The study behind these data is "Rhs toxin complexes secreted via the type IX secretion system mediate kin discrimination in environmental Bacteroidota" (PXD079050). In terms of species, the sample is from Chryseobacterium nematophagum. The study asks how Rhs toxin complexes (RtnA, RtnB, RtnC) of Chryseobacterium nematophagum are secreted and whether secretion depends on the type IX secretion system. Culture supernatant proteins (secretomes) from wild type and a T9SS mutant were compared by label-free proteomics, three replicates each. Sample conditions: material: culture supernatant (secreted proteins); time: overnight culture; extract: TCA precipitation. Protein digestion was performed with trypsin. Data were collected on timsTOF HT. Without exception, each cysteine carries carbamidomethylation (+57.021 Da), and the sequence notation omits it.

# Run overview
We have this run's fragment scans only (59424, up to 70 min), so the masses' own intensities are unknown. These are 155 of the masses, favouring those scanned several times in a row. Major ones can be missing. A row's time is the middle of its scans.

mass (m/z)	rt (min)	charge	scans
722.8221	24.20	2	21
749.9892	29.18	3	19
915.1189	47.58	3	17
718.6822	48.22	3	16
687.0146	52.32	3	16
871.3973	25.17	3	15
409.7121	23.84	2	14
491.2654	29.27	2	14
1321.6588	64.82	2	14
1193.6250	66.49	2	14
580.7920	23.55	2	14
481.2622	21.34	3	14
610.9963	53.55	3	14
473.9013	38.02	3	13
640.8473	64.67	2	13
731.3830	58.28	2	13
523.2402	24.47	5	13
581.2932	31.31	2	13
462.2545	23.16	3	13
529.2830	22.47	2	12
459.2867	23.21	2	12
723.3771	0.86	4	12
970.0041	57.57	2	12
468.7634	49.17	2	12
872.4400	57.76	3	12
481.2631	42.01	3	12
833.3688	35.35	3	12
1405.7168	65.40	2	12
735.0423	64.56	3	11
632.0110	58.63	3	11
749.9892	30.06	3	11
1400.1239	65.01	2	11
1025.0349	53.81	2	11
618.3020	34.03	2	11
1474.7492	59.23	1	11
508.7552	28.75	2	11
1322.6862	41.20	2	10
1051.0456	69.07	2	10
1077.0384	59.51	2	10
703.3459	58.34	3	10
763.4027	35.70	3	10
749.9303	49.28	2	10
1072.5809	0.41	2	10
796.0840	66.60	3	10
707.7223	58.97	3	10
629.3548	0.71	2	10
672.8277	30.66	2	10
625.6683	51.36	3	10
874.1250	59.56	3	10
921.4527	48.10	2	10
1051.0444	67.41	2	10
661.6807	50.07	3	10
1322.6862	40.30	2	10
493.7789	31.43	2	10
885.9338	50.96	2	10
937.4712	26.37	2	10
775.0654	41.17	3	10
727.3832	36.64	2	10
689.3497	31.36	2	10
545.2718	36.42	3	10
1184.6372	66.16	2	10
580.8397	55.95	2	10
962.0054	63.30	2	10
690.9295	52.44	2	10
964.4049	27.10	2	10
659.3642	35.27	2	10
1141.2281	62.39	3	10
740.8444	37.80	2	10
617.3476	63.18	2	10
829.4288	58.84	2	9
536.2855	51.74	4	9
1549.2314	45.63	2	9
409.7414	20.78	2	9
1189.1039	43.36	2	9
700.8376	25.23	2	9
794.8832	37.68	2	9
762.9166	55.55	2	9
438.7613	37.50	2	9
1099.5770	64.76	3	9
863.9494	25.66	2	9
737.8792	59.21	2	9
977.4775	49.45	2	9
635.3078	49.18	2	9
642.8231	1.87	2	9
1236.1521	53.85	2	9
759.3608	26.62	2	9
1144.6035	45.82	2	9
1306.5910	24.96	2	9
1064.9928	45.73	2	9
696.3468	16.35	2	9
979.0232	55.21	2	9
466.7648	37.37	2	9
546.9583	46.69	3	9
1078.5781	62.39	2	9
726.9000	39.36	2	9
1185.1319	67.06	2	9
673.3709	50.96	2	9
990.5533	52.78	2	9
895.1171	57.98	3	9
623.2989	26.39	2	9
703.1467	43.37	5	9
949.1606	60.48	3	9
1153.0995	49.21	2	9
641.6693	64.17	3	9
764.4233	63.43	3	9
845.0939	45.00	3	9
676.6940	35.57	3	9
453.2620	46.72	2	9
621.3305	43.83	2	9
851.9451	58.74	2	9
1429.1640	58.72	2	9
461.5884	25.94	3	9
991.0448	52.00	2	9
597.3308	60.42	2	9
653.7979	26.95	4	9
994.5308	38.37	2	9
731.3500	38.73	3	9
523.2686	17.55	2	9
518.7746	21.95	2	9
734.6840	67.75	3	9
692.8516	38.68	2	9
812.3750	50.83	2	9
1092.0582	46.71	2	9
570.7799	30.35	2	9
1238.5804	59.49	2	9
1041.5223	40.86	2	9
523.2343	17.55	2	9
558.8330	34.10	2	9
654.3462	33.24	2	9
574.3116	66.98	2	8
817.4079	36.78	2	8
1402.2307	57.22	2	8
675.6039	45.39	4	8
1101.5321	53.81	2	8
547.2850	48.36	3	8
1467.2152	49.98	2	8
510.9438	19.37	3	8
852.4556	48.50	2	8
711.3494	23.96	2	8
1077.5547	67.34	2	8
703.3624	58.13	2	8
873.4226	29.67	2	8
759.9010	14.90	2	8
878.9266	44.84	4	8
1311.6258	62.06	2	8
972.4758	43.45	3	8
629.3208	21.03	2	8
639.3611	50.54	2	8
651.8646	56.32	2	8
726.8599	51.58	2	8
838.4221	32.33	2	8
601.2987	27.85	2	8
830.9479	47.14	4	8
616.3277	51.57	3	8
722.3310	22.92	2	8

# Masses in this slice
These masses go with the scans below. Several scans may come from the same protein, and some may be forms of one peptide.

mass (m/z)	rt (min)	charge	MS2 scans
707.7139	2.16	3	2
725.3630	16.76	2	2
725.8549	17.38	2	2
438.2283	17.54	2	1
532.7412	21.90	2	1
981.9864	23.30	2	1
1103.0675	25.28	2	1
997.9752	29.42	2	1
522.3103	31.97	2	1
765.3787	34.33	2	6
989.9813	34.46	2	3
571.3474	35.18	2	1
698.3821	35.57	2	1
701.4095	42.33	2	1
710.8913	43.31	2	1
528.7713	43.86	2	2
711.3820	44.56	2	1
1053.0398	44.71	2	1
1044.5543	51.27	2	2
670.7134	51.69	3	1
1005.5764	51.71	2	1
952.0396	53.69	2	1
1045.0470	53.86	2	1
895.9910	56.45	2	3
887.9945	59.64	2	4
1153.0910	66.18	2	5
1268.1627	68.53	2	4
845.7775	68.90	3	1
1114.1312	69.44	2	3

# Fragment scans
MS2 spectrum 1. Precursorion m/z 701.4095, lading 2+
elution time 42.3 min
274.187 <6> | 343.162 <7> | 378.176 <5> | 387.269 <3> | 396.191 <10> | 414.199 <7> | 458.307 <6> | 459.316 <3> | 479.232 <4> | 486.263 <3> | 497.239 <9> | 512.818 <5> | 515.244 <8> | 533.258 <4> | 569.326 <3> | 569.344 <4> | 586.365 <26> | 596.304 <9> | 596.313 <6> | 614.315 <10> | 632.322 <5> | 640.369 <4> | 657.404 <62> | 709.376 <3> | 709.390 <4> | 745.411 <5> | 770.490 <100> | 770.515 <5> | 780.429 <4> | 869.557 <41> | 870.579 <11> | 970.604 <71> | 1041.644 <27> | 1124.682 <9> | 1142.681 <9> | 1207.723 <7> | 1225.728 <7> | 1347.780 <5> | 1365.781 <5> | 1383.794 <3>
What each peak is: 274.187 (y2), 387.269 (y3), 458.307 (y4), 586.365 (y5), 657.404 (y6), 770.490 (y7), 869.557 (y8), 970.604 (y9), 1041.644 (y10), 1142.681 (y11), 533.258 (b6), 632.322 (b7), 745.411 (b8), 569.344 (y5-NH3), 640.369 (y6-NH3), 512.818 (y10-NH3²⁺), 1124.682 (y11-H2O), 1225.728 (y12-H2O), 343.162 (b4-H2O), 414.199 (b5-H2O), 515.244 (b6-H2O), 614.315 (b7-H2O)
Suggested sequence: GTTTATVLAQAIVR
Estimated confidence: confident, 99%

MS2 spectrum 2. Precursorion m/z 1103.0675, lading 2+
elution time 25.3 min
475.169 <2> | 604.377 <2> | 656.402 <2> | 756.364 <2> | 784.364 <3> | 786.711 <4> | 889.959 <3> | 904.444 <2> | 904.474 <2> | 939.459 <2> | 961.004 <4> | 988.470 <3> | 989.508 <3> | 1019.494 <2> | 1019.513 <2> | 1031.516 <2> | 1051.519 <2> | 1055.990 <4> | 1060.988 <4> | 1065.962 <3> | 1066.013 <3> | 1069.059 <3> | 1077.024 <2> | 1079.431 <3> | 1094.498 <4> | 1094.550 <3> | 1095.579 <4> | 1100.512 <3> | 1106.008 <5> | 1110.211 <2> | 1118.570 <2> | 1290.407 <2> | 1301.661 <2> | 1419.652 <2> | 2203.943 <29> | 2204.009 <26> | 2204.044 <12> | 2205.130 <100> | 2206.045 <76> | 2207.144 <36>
What each peak is: 904.474 (y9), 1019.494 (y10), 1118.570 (y11), 1301.661 (b12), 1094.550 (p-NH3²⁺), 2205.130 (p)
Suggested sequence: VTIDKDNTTVVN(+0.98)GGGEESKIK
Estimated confidence: tentative, 60%
Alternative assignments: other (tentative, 40%)

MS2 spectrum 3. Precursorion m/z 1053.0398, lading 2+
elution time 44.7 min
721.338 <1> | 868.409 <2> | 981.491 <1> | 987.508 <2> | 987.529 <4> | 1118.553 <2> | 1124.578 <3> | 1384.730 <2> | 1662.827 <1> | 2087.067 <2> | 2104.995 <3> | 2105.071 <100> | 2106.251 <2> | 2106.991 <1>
What each peak is: 987.529 (y10), 1124.578 (y11), 1384.730 (y13), 1662.827 (y15), 721.338 (b6), 868.409 (b7), 981.491 (b8), 1118.553 (b9), 2105.071 (p)
Suggested sequence: ISELYDFIHPNASATATVR
Estimated confidence: fairly confident, 90%

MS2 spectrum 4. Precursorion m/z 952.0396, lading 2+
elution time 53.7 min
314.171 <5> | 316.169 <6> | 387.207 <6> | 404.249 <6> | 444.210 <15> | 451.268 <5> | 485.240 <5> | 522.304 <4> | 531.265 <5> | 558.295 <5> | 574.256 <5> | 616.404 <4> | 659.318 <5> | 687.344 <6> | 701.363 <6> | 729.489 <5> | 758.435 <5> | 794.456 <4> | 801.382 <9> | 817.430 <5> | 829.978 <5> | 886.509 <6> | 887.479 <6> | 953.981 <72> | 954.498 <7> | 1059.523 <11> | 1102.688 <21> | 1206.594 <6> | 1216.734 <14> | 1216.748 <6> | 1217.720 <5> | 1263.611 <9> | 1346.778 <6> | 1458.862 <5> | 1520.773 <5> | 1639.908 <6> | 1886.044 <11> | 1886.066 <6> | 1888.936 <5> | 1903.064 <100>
What each peak is: 404.249 (y3), 616.404 (y5), 729.489 (y6), 1102.688 (y9), 1216.734 (y10), 1458.862 (y12), 794.456 (y13²⁺), 829.978 (y14²⁺), 886.509 (y15²⁺), 316.169 (b3), 558.295 (b5), 687.344 (b6), 801.382 (b7), 1903.064 (p), 314.171 (internal LAE)
Suggested sequence: MLAELENPYILLVEKK
Estimated confidence: confident, 99%

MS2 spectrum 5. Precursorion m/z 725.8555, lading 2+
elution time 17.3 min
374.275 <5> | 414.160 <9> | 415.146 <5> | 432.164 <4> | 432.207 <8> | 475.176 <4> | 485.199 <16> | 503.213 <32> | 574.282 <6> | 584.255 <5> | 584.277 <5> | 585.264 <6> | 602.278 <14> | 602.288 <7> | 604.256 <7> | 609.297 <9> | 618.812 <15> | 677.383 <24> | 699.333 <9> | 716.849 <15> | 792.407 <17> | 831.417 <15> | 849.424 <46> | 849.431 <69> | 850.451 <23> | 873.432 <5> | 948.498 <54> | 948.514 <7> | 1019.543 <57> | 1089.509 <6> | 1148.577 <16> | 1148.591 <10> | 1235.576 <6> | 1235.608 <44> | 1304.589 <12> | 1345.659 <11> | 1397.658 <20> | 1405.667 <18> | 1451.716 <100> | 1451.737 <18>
What each peak is: 374.275 (y3), 677.383 (y6), 792.407 (y7), 849.431 (y8), 948.498 (y9), 1019.543 (y10), 1148.577 (y11), 1235.608 (y12), 503.213 (b5), 602.278 (b6), 1304.589 (b13), 831.417 (y8-H2O), 609.297 (y12-H2O²⁺), 1345.659 (y13-H2O), 414.160 (b4-H2O), 415.146 (b4-NH3), 485.199 (b5-H2O), 574.282 (a6), 716.849 (p-H2O²⁺), 432.207 (internal STDK)
Suggested sequence: SQSQ(+0.98)AVGDSTDKVK
Estimated confidence: confident, 99%

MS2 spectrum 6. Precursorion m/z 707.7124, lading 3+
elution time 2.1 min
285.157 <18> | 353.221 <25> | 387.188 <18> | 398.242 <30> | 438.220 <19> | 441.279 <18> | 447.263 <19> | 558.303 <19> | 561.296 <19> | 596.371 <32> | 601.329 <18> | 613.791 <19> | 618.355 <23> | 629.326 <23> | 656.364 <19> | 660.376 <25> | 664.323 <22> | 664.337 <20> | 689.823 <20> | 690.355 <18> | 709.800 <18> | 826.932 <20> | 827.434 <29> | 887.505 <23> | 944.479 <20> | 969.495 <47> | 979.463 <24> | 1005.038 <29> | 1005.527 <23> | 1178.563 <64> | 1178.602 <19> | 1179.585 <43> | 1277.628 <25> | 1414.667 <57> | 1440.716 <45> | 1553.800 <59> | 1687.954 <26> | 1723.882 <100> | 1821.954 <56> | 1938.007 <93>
What each peak is: 664.337 (y5), 979.463 (y8), 1178.563 (y11), 1277.628 (y12), 1440.716 (y13), 1553.800 (y14), 826.932 (y15²⁺), 1723.882 (y16), 398.242 (b5), 438.220 (y7-NH3²⁺), 285.157 (internal AGGV), 387.188 (internal ASEV), 447.263 (internal AVLY), 827.434 (y15²⁺ isotope)
Suggested sequence: LAGGVAVLYVGAASEVEMKEK
Estimated confidence: fairly confident, 90%

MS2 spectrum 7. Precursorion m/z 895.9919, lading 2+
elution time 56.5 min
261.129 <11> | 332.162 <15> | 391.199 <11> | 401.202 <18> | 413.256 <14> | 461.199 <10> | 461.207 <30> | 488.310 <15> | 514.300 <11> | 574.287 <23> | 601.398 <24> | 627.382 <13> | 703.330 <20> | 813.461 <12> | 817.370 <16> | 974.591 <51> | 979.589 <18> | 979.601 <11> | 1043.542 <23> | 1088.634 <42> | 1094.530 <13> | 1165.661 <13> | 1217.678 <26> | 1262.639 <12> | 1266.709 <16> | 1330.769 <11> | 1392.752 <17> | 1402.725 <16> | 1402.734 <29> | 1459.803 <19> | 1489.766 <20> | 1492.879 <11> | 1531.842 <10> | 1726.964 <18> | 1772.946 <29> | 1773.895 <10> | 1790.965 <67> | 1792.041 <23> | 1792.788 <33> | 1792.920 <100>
What each peak is: 488.310 (y4), 601.398 (y5), 974.591 (y8), 1088.634 (y9), 1217.678 (y10), 1330.769 (y11), 1459.803 (y12), 261.129 (b2), 332.162 (b3), 461.207 (b4), 574.287 (b5), 703.330 (b6), 817.370 (b7), 813.461 (y14-H2O²⁺), 1790.965 (p)
Suggested sequence: M(+15.99)LAELENPYILLVEK
Estimated confidence: confident, 99%
Apparently also in the isolation window: FGVSPYVYEGSFSLLK [z=2] - 391.199 (b4), 1043.542 (y9), 1402.725 (y12), 1489.766 (y13)

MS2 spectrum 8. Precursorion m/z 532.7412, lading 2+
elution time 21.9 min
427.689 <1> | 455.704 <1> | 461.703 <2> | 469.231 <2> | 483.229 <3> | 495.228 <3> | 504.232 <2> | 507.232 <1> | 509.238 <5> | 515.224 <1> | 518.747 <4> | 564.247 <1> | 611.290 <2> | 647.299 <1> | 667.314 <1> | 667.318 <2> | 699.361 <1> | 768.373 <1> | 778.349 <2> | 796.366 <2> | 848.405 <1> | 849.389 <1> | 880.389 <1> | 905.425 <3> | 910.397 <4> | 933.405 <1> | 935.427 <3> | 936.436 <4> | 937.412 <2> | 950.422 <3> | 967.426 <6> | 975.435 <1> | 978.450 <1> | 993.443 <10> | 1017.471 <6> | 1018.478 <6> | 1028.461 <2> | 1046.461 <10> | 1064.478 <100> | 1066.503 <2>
What each peak is: no assignments
Suggested sequence: not identified

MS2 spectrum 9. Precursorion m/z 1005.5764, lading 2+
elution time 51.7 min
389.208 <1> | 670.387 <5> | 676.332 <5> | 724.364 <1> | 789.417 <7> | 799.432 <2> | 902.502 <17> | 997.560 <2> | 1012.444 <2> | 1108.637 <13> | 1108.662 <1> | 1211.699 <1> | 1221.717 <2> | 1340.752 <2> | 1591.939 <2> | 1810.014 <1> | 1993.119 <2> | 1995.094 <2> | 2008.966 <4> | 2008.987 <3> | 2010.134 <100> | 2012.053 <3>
What each peak is: 670.387 (y7), 799.432 (y8), 1108.637 (y11), 1221.717 (y12), 1591.939 (y15), 1810.014 (y17), 676.332 (b6), 789.417 (b7), 902.502 (b8), 1211.699 (b11), 1340.752 (b12), 2010.134 (p)
Suggested sequence: ISSMKELLPVLEPIAQGGK
Estimated confidence: fairly confident, 90%

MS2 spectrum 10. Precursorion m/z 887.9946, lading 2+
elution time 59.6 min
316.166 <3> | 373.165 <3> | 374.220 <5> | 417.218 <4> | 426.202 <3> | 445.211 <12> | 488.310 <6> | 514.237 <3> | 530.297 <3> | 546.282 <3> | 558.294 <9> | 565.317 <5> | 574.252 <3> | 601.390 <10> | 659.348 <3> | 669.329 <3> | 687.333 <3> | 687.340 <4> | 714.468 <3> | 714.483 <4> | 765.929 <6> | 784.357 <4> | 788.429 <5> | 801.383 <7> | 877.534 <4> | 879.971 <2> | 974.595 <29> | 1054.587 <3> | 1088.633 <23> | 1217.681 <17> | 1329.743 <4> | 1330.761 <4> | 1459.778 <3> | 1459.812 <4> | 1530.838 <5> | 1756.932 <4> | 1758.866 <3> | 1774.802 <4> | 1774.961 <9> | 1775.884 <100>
Compared with scan 7, the neutral mass is about 15.99 Da lighter. The peaks in common include that scan's y4, y5, y8, y9, y10, y11 and y12. Moved by the same mass: that scan's b3 to 316.166, b4 to 445.211, b5 to 558.294, b6 to 687.340, b7 to 801.383.
What each peak is: 488.310 (y4), 601.390 (y5), 714.483 (y6), 877.534 (y7), 974.595 (y8), 1088.633 (y9), 1217.681 (y10), 1330.761 (y11), 1459.812 (y12), 1530.838 (y13), 765.929 (y13²⁺), 316.166 (b3), 445.211 (b4), 558.294 (b5), 687.340 (b6), 801.383 (b7), 669.329 (b6-H2O), 784.357 (b7-NH3), 417.218 (a4), 659.348 (a6), 1774.961 (p)
Suggested sequence: MLAELENPYILLVEK
Estimated confidence: confident, 99%

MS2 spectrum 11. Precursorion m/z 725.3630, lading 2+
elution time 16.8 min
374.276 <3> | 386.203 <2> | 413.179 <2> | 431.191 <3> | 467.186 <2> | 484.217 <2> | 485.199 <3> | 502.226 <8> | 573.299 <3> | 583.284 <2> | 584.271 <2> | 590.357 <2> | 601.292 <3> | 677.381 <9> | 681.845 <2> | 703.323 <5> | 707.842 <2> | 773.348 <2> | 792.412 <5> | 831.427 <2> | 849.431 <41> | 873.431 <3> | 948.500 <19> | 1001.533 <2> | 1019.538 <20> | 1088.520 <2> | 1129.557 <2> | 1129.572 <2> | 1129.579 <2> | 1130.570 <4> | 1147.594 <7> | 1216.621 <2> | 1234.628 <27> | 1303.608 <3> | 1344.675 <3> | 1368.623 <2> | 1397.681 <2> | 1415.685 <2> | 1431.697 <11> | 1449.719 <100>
Against scan 5, the neutral mass is about 0.98 Da lighter. Shared peaks include that scan's y3, y6, y7, y8, y9 and y10. Shifted by that mass: that scan's b5 to 502.226, b6 to 601.292, b13 to 1303.608, y11 to 1147.594, y12 to 1234.628.
What each peak is: 374.276 (y3), 590.357 (y5), 677.381 (y6), 792.412 (y7), 849.431 (y8), 948.500 (y9), 1019.538 (y10), 1147.594 (y11), 1234.628 (y12), 681.845 (y13²⁺), 431.191 (b4), 502.226 (b5), 601.292 (b6), 773.348 (b8), 1303.608 (b13), 831.427 (y8-H2O), 1001.533 (y10-H2O), 1129.579 (y11-H2O), 1130.570 (y11-NH3), 1216.621 (y12-H2O), 1344.675 (y13-H2O), 413.179 (b4-H2O), 484.217 (b5-H2O), 485.199 (b5-NH3), 583.284 (b6-H2O), 584.271 (b6-NH3), 573.299 (a6), 1449.719 (p), 386.203 (internal SQAV)
Suggested sequence: SQSQAVGDSTDKVK
Estimated confidence: confident, 99%

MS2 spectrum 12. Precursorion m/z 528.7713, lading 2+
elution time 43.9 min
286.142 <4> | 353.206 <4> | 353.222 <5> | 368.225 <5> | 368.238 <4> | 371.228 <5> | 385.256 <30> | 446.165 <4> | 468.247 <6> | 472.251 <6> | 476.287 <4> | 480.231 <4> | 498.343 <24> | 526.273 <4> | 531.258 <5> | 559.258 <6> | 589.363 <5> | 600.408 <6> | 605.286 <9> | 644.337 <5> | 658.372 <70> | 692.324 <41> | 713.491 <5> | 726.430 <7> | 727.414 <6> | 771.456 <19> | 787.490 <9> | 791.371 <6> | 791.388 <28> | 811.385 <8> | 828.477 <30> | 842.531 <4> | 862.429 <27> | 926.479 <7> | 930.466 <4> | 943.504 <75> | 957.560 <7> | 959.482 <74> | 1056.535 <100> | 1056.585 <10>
What each peak is: 605.286 (y5), 692.324 (y6), 791.388 (y7), 862.429 (y8), 959.482 (y9), 811.385 (b8), 1056.535 (p)
Suggested sequence: PPAVSTEEAR
Estimated confidence: confident, 99%

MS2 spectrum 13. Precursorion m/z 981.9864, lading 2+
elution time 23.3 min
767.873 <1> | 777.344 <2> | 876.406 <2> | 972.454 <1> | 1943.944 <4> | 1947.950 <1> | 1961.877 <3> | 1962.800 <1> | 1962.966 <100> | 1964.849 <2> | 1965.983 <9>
What each peak is: 777.344 (y8), 876.406 (y9), 767.873 (y15²⁺), 1962.966 (p)
Suggested sequence: VTIDKDNTTVVNGGGEESK
Estimated confidence: tentative, 60%
Alternative assignments: other (tentative, 40%)

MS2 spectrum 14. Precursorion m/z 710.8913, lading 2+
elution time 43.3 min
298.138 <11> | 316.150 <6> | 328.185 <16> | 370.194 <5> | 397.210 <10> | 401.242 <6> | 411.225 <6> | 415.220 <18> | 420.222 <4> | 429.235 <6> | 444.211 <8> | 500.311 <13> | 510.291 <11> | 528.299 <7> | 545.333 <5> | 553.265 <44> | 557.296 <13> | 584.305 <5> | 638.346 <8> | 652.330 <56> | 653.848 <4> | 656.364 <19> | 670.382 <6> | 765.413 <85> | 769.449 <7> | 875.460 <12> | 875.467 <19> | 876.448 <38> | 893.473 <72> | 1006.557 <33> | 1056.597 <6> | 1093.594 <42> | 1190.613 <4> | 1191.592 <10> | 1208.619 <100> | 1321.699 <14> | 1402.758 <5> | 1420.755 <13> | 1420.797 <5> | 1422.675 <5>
What each peak is: 553.265 (y4), 652.330 (y5), 765.413 (y6), 893.473 (y7), 1006.557 (y8), 1093.594 (y9), 1208.619 (y10), 1321.699 (y11), 328.185 (b3), 415.220 (b4), 528.299 (b5), 656.364 (b6), 769.449 (b7), 420.222 (y3-H2O), 875.460 (y7-H2O), 876.448 (y7-NH3), 1190.613 (y10-H2O), 1191.592 (y10-NH3), 397.210 (b4-H2O), 510.291 (b5-H2O), 638.346 (b6-H2O), 500.311 (a5), 298.138 (internal LDS-H2O), 316.150 (internal LDS), 429.235 (internal LDSL), 444.211 (internal DSLQ)
Suggested sequence: VLDSLQLVDQYK
Estimated confidence: confident, 99%

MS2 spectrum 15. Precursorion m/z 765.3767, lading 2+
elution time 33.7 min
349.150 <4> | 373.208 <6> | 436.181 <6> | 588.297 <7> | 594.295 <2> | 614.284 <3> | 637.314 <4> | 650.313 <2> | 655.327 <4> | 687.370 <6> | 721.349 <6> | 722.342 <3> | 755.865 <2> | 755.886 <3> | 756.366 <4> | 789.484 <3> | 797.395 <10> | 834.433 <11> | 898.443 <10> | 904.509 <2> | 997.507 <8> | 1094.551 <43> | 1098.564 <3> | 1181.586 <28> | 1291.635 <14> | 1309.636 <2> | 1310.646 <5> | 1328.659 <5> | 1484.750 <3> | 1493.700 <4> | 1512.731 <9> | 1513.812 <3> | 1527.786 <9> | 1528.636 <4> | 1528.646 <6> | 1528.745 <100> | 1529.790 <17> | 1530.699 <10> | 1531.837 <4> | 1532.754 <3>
What each peak is: 373.208 (y3), 588.297 (y5), 687.370 (y6), 834.433 (y7), 997.507 (y8), 1094.551 (y9), 1181.586 (y10), 1309.636 (y11), 655.327 (y11²⁺), 349.150 (b3), 436.181 (b4), 1291.635 (y11-H2O), 756.366 (p-H2O²⁺)
Suggested sequence: GYQSPYFVTNPEK
Estimated confidence: confident, 99%

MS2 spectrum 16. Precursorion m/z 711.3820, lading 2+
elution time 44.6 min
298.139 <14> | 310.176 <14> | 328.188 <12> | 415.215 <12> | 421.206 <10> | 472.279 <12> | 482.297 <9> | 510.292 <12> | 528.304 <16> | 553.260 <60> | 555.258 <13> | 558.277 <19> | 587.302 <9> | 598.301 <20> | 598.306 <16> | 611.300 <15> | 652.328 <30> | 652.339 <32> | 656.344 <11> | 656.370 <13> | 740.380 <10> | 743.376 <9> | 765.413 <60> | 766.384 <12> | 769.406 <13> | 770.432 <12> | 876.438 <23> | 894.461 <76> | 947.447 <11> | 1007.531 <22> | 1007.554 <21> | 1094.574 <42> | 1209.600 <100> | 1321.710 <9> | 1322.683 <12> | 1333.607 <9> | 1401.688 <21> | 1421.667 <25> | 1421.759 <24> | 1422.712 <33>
Against scan 14, this peptide measures about 0.98 Da heavier. Shared peaks include that scan's b3, b4, b5, y4, y5 and y6. Shifted by that mass: scan 14's b7 to 770.432, y7 to 894.461, y8 to 1007.531, y9 to 1094.574, y10 to 1209.600.
What each peak is: 310.176 (y2), 553.260 (y4), 652.328 (y5), 765.413 (y6), 894.461 (y7), 1007.531 (y8), 1094.574 (y9), 1209.600 (y10), 1322.683 (y11), 328.188 (b3), 415.215 (b4), 528.304 (b5), 770.432 (b7), 421.206 (y3-NH3), 876.438 (y7-H2O), 510.292 (b5-H2O), 1421.759 (p)
Suggested sequence: VLDSLQ(+0.98)LVDQYK
Estimated confidence: confident, 99%

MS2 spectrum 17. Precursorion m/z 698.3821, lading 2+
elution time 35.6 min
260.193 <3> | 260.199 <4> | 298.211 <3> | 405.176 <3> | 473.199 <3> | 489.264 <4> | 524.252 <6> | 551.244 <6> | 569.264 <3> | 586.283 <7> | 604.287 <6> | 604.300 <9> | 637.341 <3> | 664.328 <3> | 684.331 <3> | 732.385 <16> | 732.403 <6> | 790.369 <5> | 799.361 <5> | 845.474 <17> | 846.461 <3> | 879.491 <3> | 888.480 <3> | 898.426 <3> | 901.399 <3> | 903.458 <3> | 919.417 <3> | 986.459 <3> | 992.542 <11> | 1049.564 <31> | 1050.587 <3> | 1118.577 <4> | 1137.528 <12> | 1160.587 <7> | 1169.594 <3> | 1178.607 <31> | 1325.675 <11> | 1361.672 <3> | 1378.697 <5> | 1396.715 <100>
What each peak is: 684.331 (y6), 799.361 (y7), 898.426 (y8), 1169.594 (y11), 298.211 (b3)
Suggested sequence: IIALSVDGVEDHK
Estimated confidence: fairly confident, 90%
Apparently also in the isolation window: AFEGFIKDNDLK [z=2] - 260.199 (y2), 405.176 (b4), 489.264 (y4), 732.385 (y6), 845.474 (y7), 992.542 (y8), 1049.564 (y9), 1137.528 (b10), 1178.607 (y10), 1325.675 (y11)

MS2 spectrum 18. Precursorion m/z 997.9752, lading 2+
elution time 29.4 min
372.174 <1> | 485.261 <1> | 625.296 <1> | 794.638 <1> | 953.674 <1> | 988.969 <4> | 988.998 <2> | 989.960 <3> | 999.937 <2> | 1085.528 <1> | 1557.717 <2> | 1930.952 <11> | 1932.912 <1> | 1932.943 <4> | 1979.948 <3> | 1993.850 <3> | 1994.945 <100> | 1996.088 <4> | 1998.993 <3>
What each peak is: 372.174 (b3), 485.261 (b4), 1085.528 (b9), 625.296 (y11-NH3²⁺), 988.969 (p-H2O²⁺), 1994.945 (p)
Suggested sequence: EIELEDKVENM(+15.99)GAQM(+15.99)VK
Estimated confidence: tentative, 60%
Alternative assignments: other (tentative, 40%)

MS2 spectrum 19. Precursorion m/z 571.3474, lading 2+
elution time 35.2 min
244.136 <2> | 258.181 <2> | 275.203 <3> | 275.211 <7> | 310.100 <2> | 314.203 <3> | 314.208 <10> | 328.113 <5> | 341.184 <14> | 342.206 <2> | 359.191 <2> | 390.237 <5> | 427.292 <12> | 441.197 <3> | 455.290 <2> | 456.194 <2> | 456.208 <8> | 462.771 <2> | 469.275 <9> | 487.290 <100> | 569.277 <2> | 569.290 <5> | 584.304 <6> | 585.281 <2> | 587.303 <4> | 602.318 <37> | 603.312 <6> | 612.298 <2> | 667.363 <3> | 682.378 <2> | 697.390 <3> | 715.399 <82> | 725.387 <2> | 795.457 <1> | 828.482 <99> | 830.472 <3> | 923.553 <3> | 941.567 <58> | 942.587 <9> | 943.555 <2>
What each peak is: 275.211 (y2), 390.237 (y3), 487.290 (y4), 602.318 (y5), 715.399 (y6), 828.482 (y7), 941.567 (y8), 314.208 (b3), 427.292 (b4), 258.181 (y2-NH3), 469.275 (y4-H2O), 584.304 (y5-H2O), 585.281 (y5-NH3), 697.390 (y6-H2O), 923.553 (y8-H2O), 462.771 (y8-NH3²⁺), 328.113 (internal DPD), 341.184 (internal PDK), 441.197 (internal IDPD), 455.290 (internal LIID), 456.208 (internal DPDK)
Suggested sequence: SLLIIDPDKK
Estimated confidence: confident, 99%

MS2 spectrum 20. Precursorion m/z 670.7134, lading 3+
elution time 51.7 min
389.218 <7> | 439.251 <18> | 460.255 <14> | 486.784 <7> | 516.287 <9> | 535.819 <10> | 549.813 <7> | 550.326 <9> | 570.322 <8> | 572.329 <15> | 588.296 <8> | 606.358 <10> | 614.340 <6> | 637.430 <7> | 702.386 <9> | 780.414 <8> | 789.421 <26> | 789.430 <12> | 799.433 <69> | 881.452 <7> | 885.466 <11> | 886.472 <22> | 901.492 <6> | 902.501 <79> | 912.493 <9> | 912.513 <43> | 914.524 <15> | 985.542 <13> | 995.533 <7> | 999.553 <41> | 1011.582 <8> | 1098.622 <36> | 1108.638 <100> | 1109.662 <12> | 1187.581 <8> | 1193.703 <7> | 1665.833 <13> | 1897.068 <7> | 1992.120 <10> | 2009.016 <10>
The same neutral mass as scan 9, in a different charge state and at about the same time. Shared peaks include scan 9's b7, b8, y8 and y11.
What each peak is: 389.218 (y4), 460.255 (y5), 799.433 (y8), 912.513 (y9), 1011.582 (y10), 1108.638 (y11), 1897.068 (y18), 789.421 (b7), 902.501 (b8), 999.553 (b9), 1098.622 (b10), 549.813 (b10²⁺), 606.358 (b11²⁺), 885.466 (b8-NH3), 1193.703 (b11-H2O)
Suggested sequence: ISSMKELLPVLEPIAQGGK
Estimated confidence: fairly confident, 90%

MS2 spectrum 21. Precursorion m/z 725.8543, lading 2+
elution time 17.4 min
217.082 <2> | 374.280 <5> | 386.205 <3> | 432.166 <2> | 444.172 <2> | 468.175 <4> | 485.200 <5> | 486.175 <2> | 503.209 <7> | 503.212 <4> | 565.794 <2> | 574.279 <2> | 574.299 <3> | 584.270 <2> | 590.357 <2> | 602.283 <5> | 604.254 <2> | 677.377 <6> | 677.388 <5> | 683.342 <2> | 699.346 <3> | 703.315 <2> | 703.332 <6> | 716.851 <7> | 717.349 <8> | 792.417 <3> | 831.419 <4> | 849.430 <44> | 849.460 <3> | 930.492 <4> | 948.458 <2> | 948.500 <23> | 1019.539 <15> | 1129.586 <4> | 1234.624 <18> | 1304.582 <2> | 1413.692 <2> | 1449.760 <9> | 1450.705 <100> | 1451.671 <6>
The same precursor as scan 5 and at about the same time. A modification may sit on another residue here, which would move the fragments between the two sites. Recurring here: scan 5's b6, b13, y3, y6, y7, y8, y9 and y10.
What each peak is: 374.280 (y3), 590.357 (y5), 677.388 (y6), 792.417 (y7), 849.430 (y8), 948.500 (y9), 1019.539 (y10), 574.299 (y11²⁺), 1234.624 (y12), 217.082 (b2), 432.166 (b4), 503.209 (b5), 602.283 (b6), 1304.582 (b13), 831.419 (y8-H2O), 930.492 (y9-H2O), 1129.586 (y11-H2O), 565.794 (y11-NH3²⁺), 485.200 (b5-H2O), 486.175 (b5-NH3), 584.270 (b6-H2O), 716.851 (p-H2O²⁺), 717.349 (p-NH3²⁺), 1450.705 (p), 386.205 (internal SQAV)
Suggested sequence: SQ(+0.98)SQAVGDSTDKVK
Estimated confidence: fairly confident, 95%

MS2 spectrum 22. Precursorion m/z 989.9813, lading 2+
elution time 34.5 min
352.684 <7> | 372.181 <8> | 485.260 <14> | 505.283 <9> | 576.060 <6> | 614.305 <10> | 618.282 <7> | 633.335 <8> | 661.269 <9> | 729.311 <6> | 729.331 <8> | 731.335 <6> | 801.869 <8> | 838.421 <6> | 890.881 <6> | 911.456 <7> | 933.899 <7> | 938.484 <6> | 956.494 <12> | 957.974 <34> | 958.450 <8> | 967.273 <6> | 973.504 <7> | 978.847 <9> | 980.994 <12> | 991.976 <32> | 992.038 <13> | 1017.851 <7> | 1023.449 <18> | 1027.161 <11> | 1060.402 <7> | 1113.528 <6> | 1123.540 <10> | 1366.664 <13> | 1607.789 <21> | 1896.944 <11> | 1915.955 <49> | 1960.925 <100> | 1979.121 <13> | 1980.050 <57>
What each peak is: 505.283 (y4), 633.335 (y6), 1023.449 (y9), 1607.789 (y14), 372.181 (b3), 485.260 (b4), 614.305 (b5), 729.331 (b6), 956.494 (b8), 801.869 (b14²⁺), 938.484 (b8-H2O), 957.974 (p-CH4SO²⁺)
Suggested sequence: EIELEDKVENM(+15.99)GAQMVK
Estimated confidence: confident, 99%

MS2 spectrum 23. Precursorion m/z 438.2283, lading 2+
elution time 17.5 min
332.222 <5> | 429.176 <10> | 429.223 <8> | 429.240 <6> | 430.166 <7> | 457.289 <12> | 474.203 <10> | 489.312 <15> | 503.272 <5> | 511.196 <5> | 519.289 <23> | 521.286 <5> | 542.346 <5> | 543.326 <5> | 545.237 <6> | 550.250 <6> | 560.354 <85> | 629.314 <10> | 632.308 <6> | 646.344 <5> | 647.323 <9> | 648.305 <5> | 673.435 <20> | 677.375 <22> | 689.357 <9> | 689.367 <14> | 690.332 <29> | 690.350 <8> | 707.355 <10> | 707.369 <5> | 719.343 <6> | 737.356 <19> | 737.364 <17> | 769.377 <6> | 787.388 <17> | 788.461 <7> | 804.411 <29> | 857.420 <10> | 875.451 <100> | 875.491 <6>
What each peak is: 503.272 (y4), 707.355 (y6), 804.411 (y7), 545.237 (b6), 689.357 (y6-H2O), 690.332 (y6-NH3), 787.388 (y7-NH3), 429.223 (p-H2O²⁺), 875.451 (p)
Suggested sequence: APGFGDRR
Estimated confidence: fairly confident, 85%
Alternative assignments: other (doubtful, 15%)

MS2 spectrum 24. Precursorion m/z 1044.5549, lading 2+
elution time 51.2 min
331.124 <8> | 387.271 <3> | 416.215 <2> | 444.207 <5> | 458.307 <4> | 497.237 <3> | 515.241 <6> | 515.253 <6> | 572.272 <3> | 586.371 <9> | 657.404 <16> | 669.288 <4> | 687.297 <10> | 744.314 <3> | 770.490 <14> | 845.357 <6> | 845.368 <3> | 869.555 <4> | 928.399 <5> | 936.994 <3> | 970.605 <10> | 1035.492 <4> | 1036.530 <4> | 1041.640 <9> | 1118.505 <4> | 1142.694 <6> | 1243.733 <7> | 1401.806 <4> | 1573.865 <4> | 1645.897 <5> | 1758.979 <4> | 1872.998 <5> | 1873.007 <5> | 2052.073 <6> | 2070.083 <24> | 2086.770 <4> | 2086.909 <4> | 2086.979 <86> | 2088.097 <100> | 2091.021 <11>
Compared with scan 1, the neutral mass is about 686.29 Da heavier. Shared peaks include that scan's y4, y5, y6, y7, y8, y9, y10 and y11.
What each peak is: 387.271 (y3), 458.307 (y4), 586.371 (y5), 657.404 (y6), 770.490 (y7), 869.555 (y8), 970.605 (y9), 1041.640 (y10), 1142.694 (y11), 1243.733 (y12), 1401.806 (y14), 1573.865 (y16), 1873.007 (y19), 936.994 (y19²⁺), 331.124 (b3), 444.207 (b4), 515.241 (b5), 572.272 (b6), 687.297 (b7), 744.314 (b8), 845.368 (b9), 1118.505 (b12), 497.237 (b5-H2O), 669.288 (b7-H2O), 928.399 (b10-H2O), 416.215 (a4), 2088.097 (p)
Suggested sequence: TNDIAGDGTTTATVLAQAIVR
Estimated confidence: confident, 99%

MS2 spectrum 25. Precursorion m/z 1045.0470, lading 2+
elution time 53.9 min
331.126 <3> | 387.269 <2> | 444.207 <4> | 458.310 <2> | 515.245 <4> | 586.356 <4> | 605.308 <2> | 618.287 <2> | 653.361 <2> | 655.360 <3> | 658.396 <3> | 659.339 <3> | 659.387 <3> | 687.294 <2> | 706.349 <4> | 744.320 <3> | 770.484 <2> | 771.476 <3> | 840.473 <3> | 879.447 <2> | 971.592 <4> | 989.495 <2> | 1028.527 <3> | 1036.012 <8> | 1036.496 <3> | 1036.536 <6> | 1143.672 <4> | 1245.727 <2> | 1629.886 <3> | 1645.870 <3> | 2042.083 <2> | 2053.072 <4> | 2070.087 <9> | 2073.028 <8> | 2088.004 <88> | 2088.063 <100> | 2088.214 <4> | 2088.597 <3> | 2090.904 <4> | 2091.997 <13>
Relative to scan 24, the neutral mass is about 0.98 Da heavier. Shared peaks include scan 24's b3, b4, b5, b7, b8, y3 and y4. Shifted by that mass: that scan's y6 to 658.396, y7 to 771.476, y9 to 971.592, y11 to 1143.672.
What each peak is: 387.269 (y3), 458.310 (y4), 658.396 (y6), 771.476 (y7), 971.592 (y9), 1143.672 (y11), 1645.870 (y17), 331.126 (b3), 444.207 (b4), 515.245 (b5), 687.294 (b7), 744.320 (b8), 1036.536 (p-NH3²⁺)
Suggested sequence: TNDIAGDGTTTATVLAQ(+0.98)AIVR
Estimated confidence: fairly confident, 85%
Alternative assignments: other (doubtful, 15%)

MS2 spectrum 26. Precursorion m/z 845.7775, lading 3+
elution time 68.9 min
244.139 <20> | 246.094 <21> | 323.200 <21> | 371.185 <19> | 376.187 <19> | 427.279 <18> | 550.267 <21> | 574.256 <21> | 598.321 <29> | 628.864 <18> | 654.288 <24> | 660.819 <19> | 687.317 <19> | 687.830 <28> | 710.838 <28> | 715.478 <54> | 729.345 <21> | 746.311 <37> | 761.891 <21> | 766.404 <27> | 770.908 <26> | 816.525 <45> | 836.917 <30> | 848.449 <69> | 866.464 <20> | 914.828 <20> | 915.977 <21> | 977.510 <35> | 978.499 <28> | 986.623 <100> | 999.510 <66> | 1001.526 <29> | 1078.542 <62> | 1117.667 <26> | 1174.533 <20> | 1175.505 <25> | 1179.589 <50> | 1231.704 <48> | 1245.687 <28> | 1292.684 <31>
What each peak is: 848.449 (y7), 977.510 (y8), 1078.542 (y9), 1179.589 (y10), 1292.684 (y11), 598.321 (b6), 999.510 (b11)
Suggested sequence: VALENAASVSGMLLTTECVITEVK
Estimated confidence: fairly confident, 90%

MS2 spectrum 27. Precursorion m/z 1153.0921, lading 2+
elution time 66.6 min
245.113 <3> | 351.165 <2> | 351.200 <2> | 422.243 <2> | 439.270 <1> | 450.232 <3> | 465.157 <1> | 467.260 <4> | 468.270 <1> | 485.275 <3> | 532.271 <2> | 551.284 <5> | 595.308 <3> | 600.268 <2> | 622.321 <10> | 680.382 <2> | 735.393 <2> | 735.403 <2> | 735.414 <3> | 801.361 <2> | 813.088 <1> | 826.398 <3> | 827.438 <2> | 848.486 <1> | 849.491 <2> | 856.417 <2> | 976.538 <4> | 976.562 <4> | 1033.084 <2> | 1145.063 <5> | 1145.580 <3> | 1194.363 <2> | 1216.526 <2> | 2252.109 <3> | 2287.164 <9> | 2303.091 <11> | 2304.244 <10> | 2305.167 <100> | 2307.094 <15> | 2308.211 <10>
What each peak is: 351.200 (y3), 422.243 (y4), 551.284 (y5), 622.321 (y6), 735.403 (y7), 848.486 (y8), 976.538 (y10), 485.275 (b5), 1216.526 (b12), 467.260 (b5-H2O), 2305.167 (p)
Suggested sequence: QVASVSANNDETIGALIAEAFGK
Estimated confidence: fairly confident, 90%

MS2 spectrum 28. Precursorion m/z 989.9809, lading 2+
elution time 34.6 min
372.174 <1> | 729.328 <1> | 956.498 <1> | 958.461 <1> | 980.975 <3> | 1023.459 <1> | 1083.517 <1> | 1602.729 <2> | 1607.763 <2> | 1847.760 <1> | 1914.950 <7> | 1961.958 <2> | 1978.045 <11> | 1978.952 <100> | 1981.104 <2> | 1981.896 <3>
The same precursor as scan 22 and at about the same time. Shared peaks include scan 22's b3, b6, b8, y9 and y14.
What each peak is: 1023.459 (y9), 1607.763 (y14), 372.174 (b3), 729.328 (b6), 956.498 (b8), 1602.729 (b14), 980.975 (p-H2O²⁺), 1978.952 (p)
Suggested sequence: EIELEDKVENM(+15.99)GAQMVK
Estimated confidence: fairly confident, 85%
Alternative assignments: EIELEDKVENMGAQM(+15.99)VK (doubtful, 5%)
These differ only in where the modification sits.

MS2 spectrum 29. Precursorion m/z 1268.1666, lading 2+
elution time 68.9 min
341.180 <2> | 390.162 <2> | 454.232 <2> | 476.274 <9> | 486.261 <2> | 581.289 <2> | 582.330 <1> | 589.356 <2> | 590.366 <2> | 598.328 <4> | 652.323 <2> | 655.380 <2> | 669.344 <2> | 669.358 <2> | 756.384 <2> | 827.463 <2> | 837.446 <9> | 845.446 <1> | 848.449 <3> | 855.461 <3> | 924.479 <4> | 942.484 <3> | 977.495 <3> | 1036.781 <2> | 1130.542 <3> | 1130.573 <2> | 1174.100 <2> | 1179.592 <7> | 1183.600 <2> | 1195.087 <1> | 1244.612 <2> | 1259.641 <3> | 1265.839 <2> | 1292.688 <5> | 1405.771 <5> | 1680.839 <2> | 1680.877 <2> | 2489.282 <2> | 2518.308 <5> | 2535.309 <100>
Same neutral mass as scan 26, at another charge and at about the same time. Recurring here: scan 26's b6, y7, y8, y10 and y11.
What each peak is: 476.274 (y4), 589.356 (y5), 848.449 (y7), 977.495 (y8), 1179.592 (y10), 1292.688 (y11), 1405.771 (y12), 1680.839 (y15), 598.328 (b6), 669.358 (b7), 756.384 (b8), 855.461 (b9), 942.484 (b10), 1130.542 (b12), 1174.100 (y22-H2O²⁺), 581.289 (b6-NH3), 652.323 (b7-NH3), 837.446 (b9-H2O), 924.479 (b10-H2O), 827.463 (a9), 1259.641 (p-NH3²⁺), 2535.309 (p)
Suggested sequence: VALENAASVSGMLLTTECVITEVK
Estimated confidence: confident, 99%

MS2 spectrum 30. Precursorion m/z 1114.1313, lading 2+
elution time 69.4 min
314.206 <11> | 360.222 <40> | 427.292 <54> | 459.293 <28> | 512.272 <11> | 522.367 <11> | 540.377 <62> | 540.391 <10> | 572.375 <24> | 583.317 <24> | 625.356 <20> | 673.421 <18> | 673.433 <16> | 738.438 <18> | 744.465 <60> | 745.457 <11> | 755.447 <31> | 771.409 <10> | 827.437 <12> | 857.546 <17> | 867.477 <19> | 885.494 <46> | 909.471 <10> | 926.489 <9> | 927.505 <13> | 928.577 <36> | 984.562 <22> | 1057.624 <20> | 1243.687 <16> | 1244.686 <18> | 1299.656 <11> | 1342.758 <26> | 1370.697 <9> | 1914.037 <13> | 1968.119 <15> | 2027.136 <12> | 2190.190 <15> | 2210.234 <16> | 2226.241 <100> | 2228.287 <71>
What each peak is: 360.222 (y3), 459.293 (y4), 572.375 (y5), 673.421 (y6), 744.465 (y7), 857.546 (y8), 928.577 (y9), 1057.624 (y10), 1243.687 (y12), 1342.758 (y13), 1914.037 (y18), 2027.136 (y19), 314.206 (b3), 427.292 (b4), 540.377 (b5), 885.494 (b8), 984.562 (b9), 1299.656 (b12), 1370.697 (b13), 522.367 (b5-H2O), 738.438 (b7-H2O), 867.477 (b8-H2O), 1244.686 (y12 isotope)
Suggested sequence: SLLIISEEVEGEALATLVVNK
Estimated confidence: confident, 99%

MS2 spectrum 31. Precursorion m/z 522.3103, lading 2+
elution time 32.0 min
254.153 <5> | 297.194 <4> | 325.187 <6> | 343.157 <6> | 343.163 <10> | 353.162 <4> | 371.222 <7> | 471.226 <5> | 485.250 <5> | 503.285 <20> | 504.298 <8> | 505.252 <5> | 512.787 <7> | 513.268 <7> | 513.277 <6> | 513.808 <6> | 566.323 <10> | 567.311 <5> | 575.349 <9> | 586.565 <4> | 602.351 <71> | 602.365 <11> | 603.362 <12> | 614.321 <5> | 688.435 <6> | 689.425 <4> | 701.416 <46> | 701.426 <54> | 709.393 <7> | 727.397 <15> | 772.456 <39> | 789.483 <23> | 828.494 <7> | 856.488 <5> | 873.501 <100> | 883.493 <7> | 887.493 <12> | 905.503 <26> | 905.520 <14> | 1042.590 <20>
What each peak is: 503.285 (y4), 602.351 (y5), 701.416 (y6), 772.456 (y7), 873.501 (y8), 856.488 (y8-NH3), 254.153 (b3-H2O), 325.187 (b4-H2O), 343.163 (internal VEN)
Suggested sequence: AVTAVVENLK
Estimated confidence: confident, 99%

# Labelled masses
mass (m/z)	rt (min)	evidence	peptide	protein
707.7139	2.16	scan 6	LAGGVAVLYVGAASEVEMKEK	groL
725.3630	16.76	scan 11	SQSQAVGDSTDKVK	groL
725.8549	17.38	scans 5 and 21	SQSQ(+0.98)AVGDSTDKVK	groL
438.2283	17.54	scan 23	APGFGDRR	groL
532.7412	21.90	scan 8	not assigned	-
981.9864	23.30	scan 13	VTIDKDNTTVVNGGGEESK (uncertain)	groL, if the peptide is right
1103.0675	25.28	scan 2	VTIDKDNTTVVN(+0.98)GGGEESKIK (uncertain)	groL, if the peptide is right
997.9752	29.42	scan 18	EIELEDKVENM(+15.99)GAQM(+15.99)VK (uncertain)	groL, if the peptide is right
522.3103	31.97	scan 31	AVTAVVENLK	groL
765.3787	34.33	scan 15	GYQSPYFVTNPEK	groL
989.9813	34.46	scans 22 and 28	EIELEDKVENM(+15.99)GAQMVK	groL
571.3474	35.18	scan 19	SLLIIDPDKK	Peroxiredoxin (A0A3M7L7N2)
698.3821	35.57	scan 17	IIALSVDGVEDHK	Peroxiredoxin (A0A3M7L7N2)
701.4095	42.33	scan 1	GTTTATVLAQAIVR	groL
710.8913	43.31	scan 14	VLDSLQLVDQYK	Peroxiredoxin (A0A3M7L7N2)
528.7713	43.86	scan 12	PPAVSTEEAR	Peroxiredoxin (A0A3M7L7N2)
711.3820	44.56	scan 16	VLDSLQ(+0.98)LVDQYK	Peroxiredoxin (A0A3M7L7N2)
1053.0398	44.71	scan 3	ISELYDFIHPNASATATVR	Peroxiredoxin (A0A3M7L7N2)
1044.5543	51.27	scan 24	TNDIAGDGTTTATVLAQAIVR	groL
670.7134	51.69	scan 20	ISSMKELLPVLEPIAQGGK	groL
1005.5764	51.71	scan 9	ISSMKELLPVLEPIAQGGK	groL
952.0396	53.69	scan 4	MLAELENPYILLVEKK	groL
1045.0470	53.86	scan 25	TNDIAGDGTTTATVLAQ(+0.98)AIVR	groL
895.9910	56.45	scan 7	M(+15.99)LAELENPYILLVEK	groL
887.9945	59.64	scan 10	MLAELENPYILLVEK	groL
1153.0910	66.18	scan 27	QVASVSANNDETIGALIAEAFGK	groL
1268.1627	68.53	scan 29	VALENAASVSGMLLTTECVITEVK	groL
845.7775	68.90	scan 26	VALENAASVSGMLLTTECVITEVK	groL
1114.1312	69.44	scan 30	SLLIISEEVEGEALATLVVNK	groL

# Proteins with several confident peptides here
- Scans 1, 4, 5, 6, 7, 9, 10, 11, 15, 20, 21, 22, 23, 24, 25, 26, 27, 28, 29, 30 and 31: 14 peptides of Chaperonin GroEL (groL, A0A3M7L5K1). These scans cover residues 58-74, 80-100, 122-168, 198-266, 278-285, 372-392 and 502-525 of its 541 residues. Scans 2, 13 and 18 may belong here too.
- Scans 3, 12, 14, 16, 17 and 19: 5 peptides of Peroxiredoxin (D1632_16730, A0A3M7L7N2). These scans cover residues 66-78, 104-132, 153-164 and 180-189 of its 211 residues.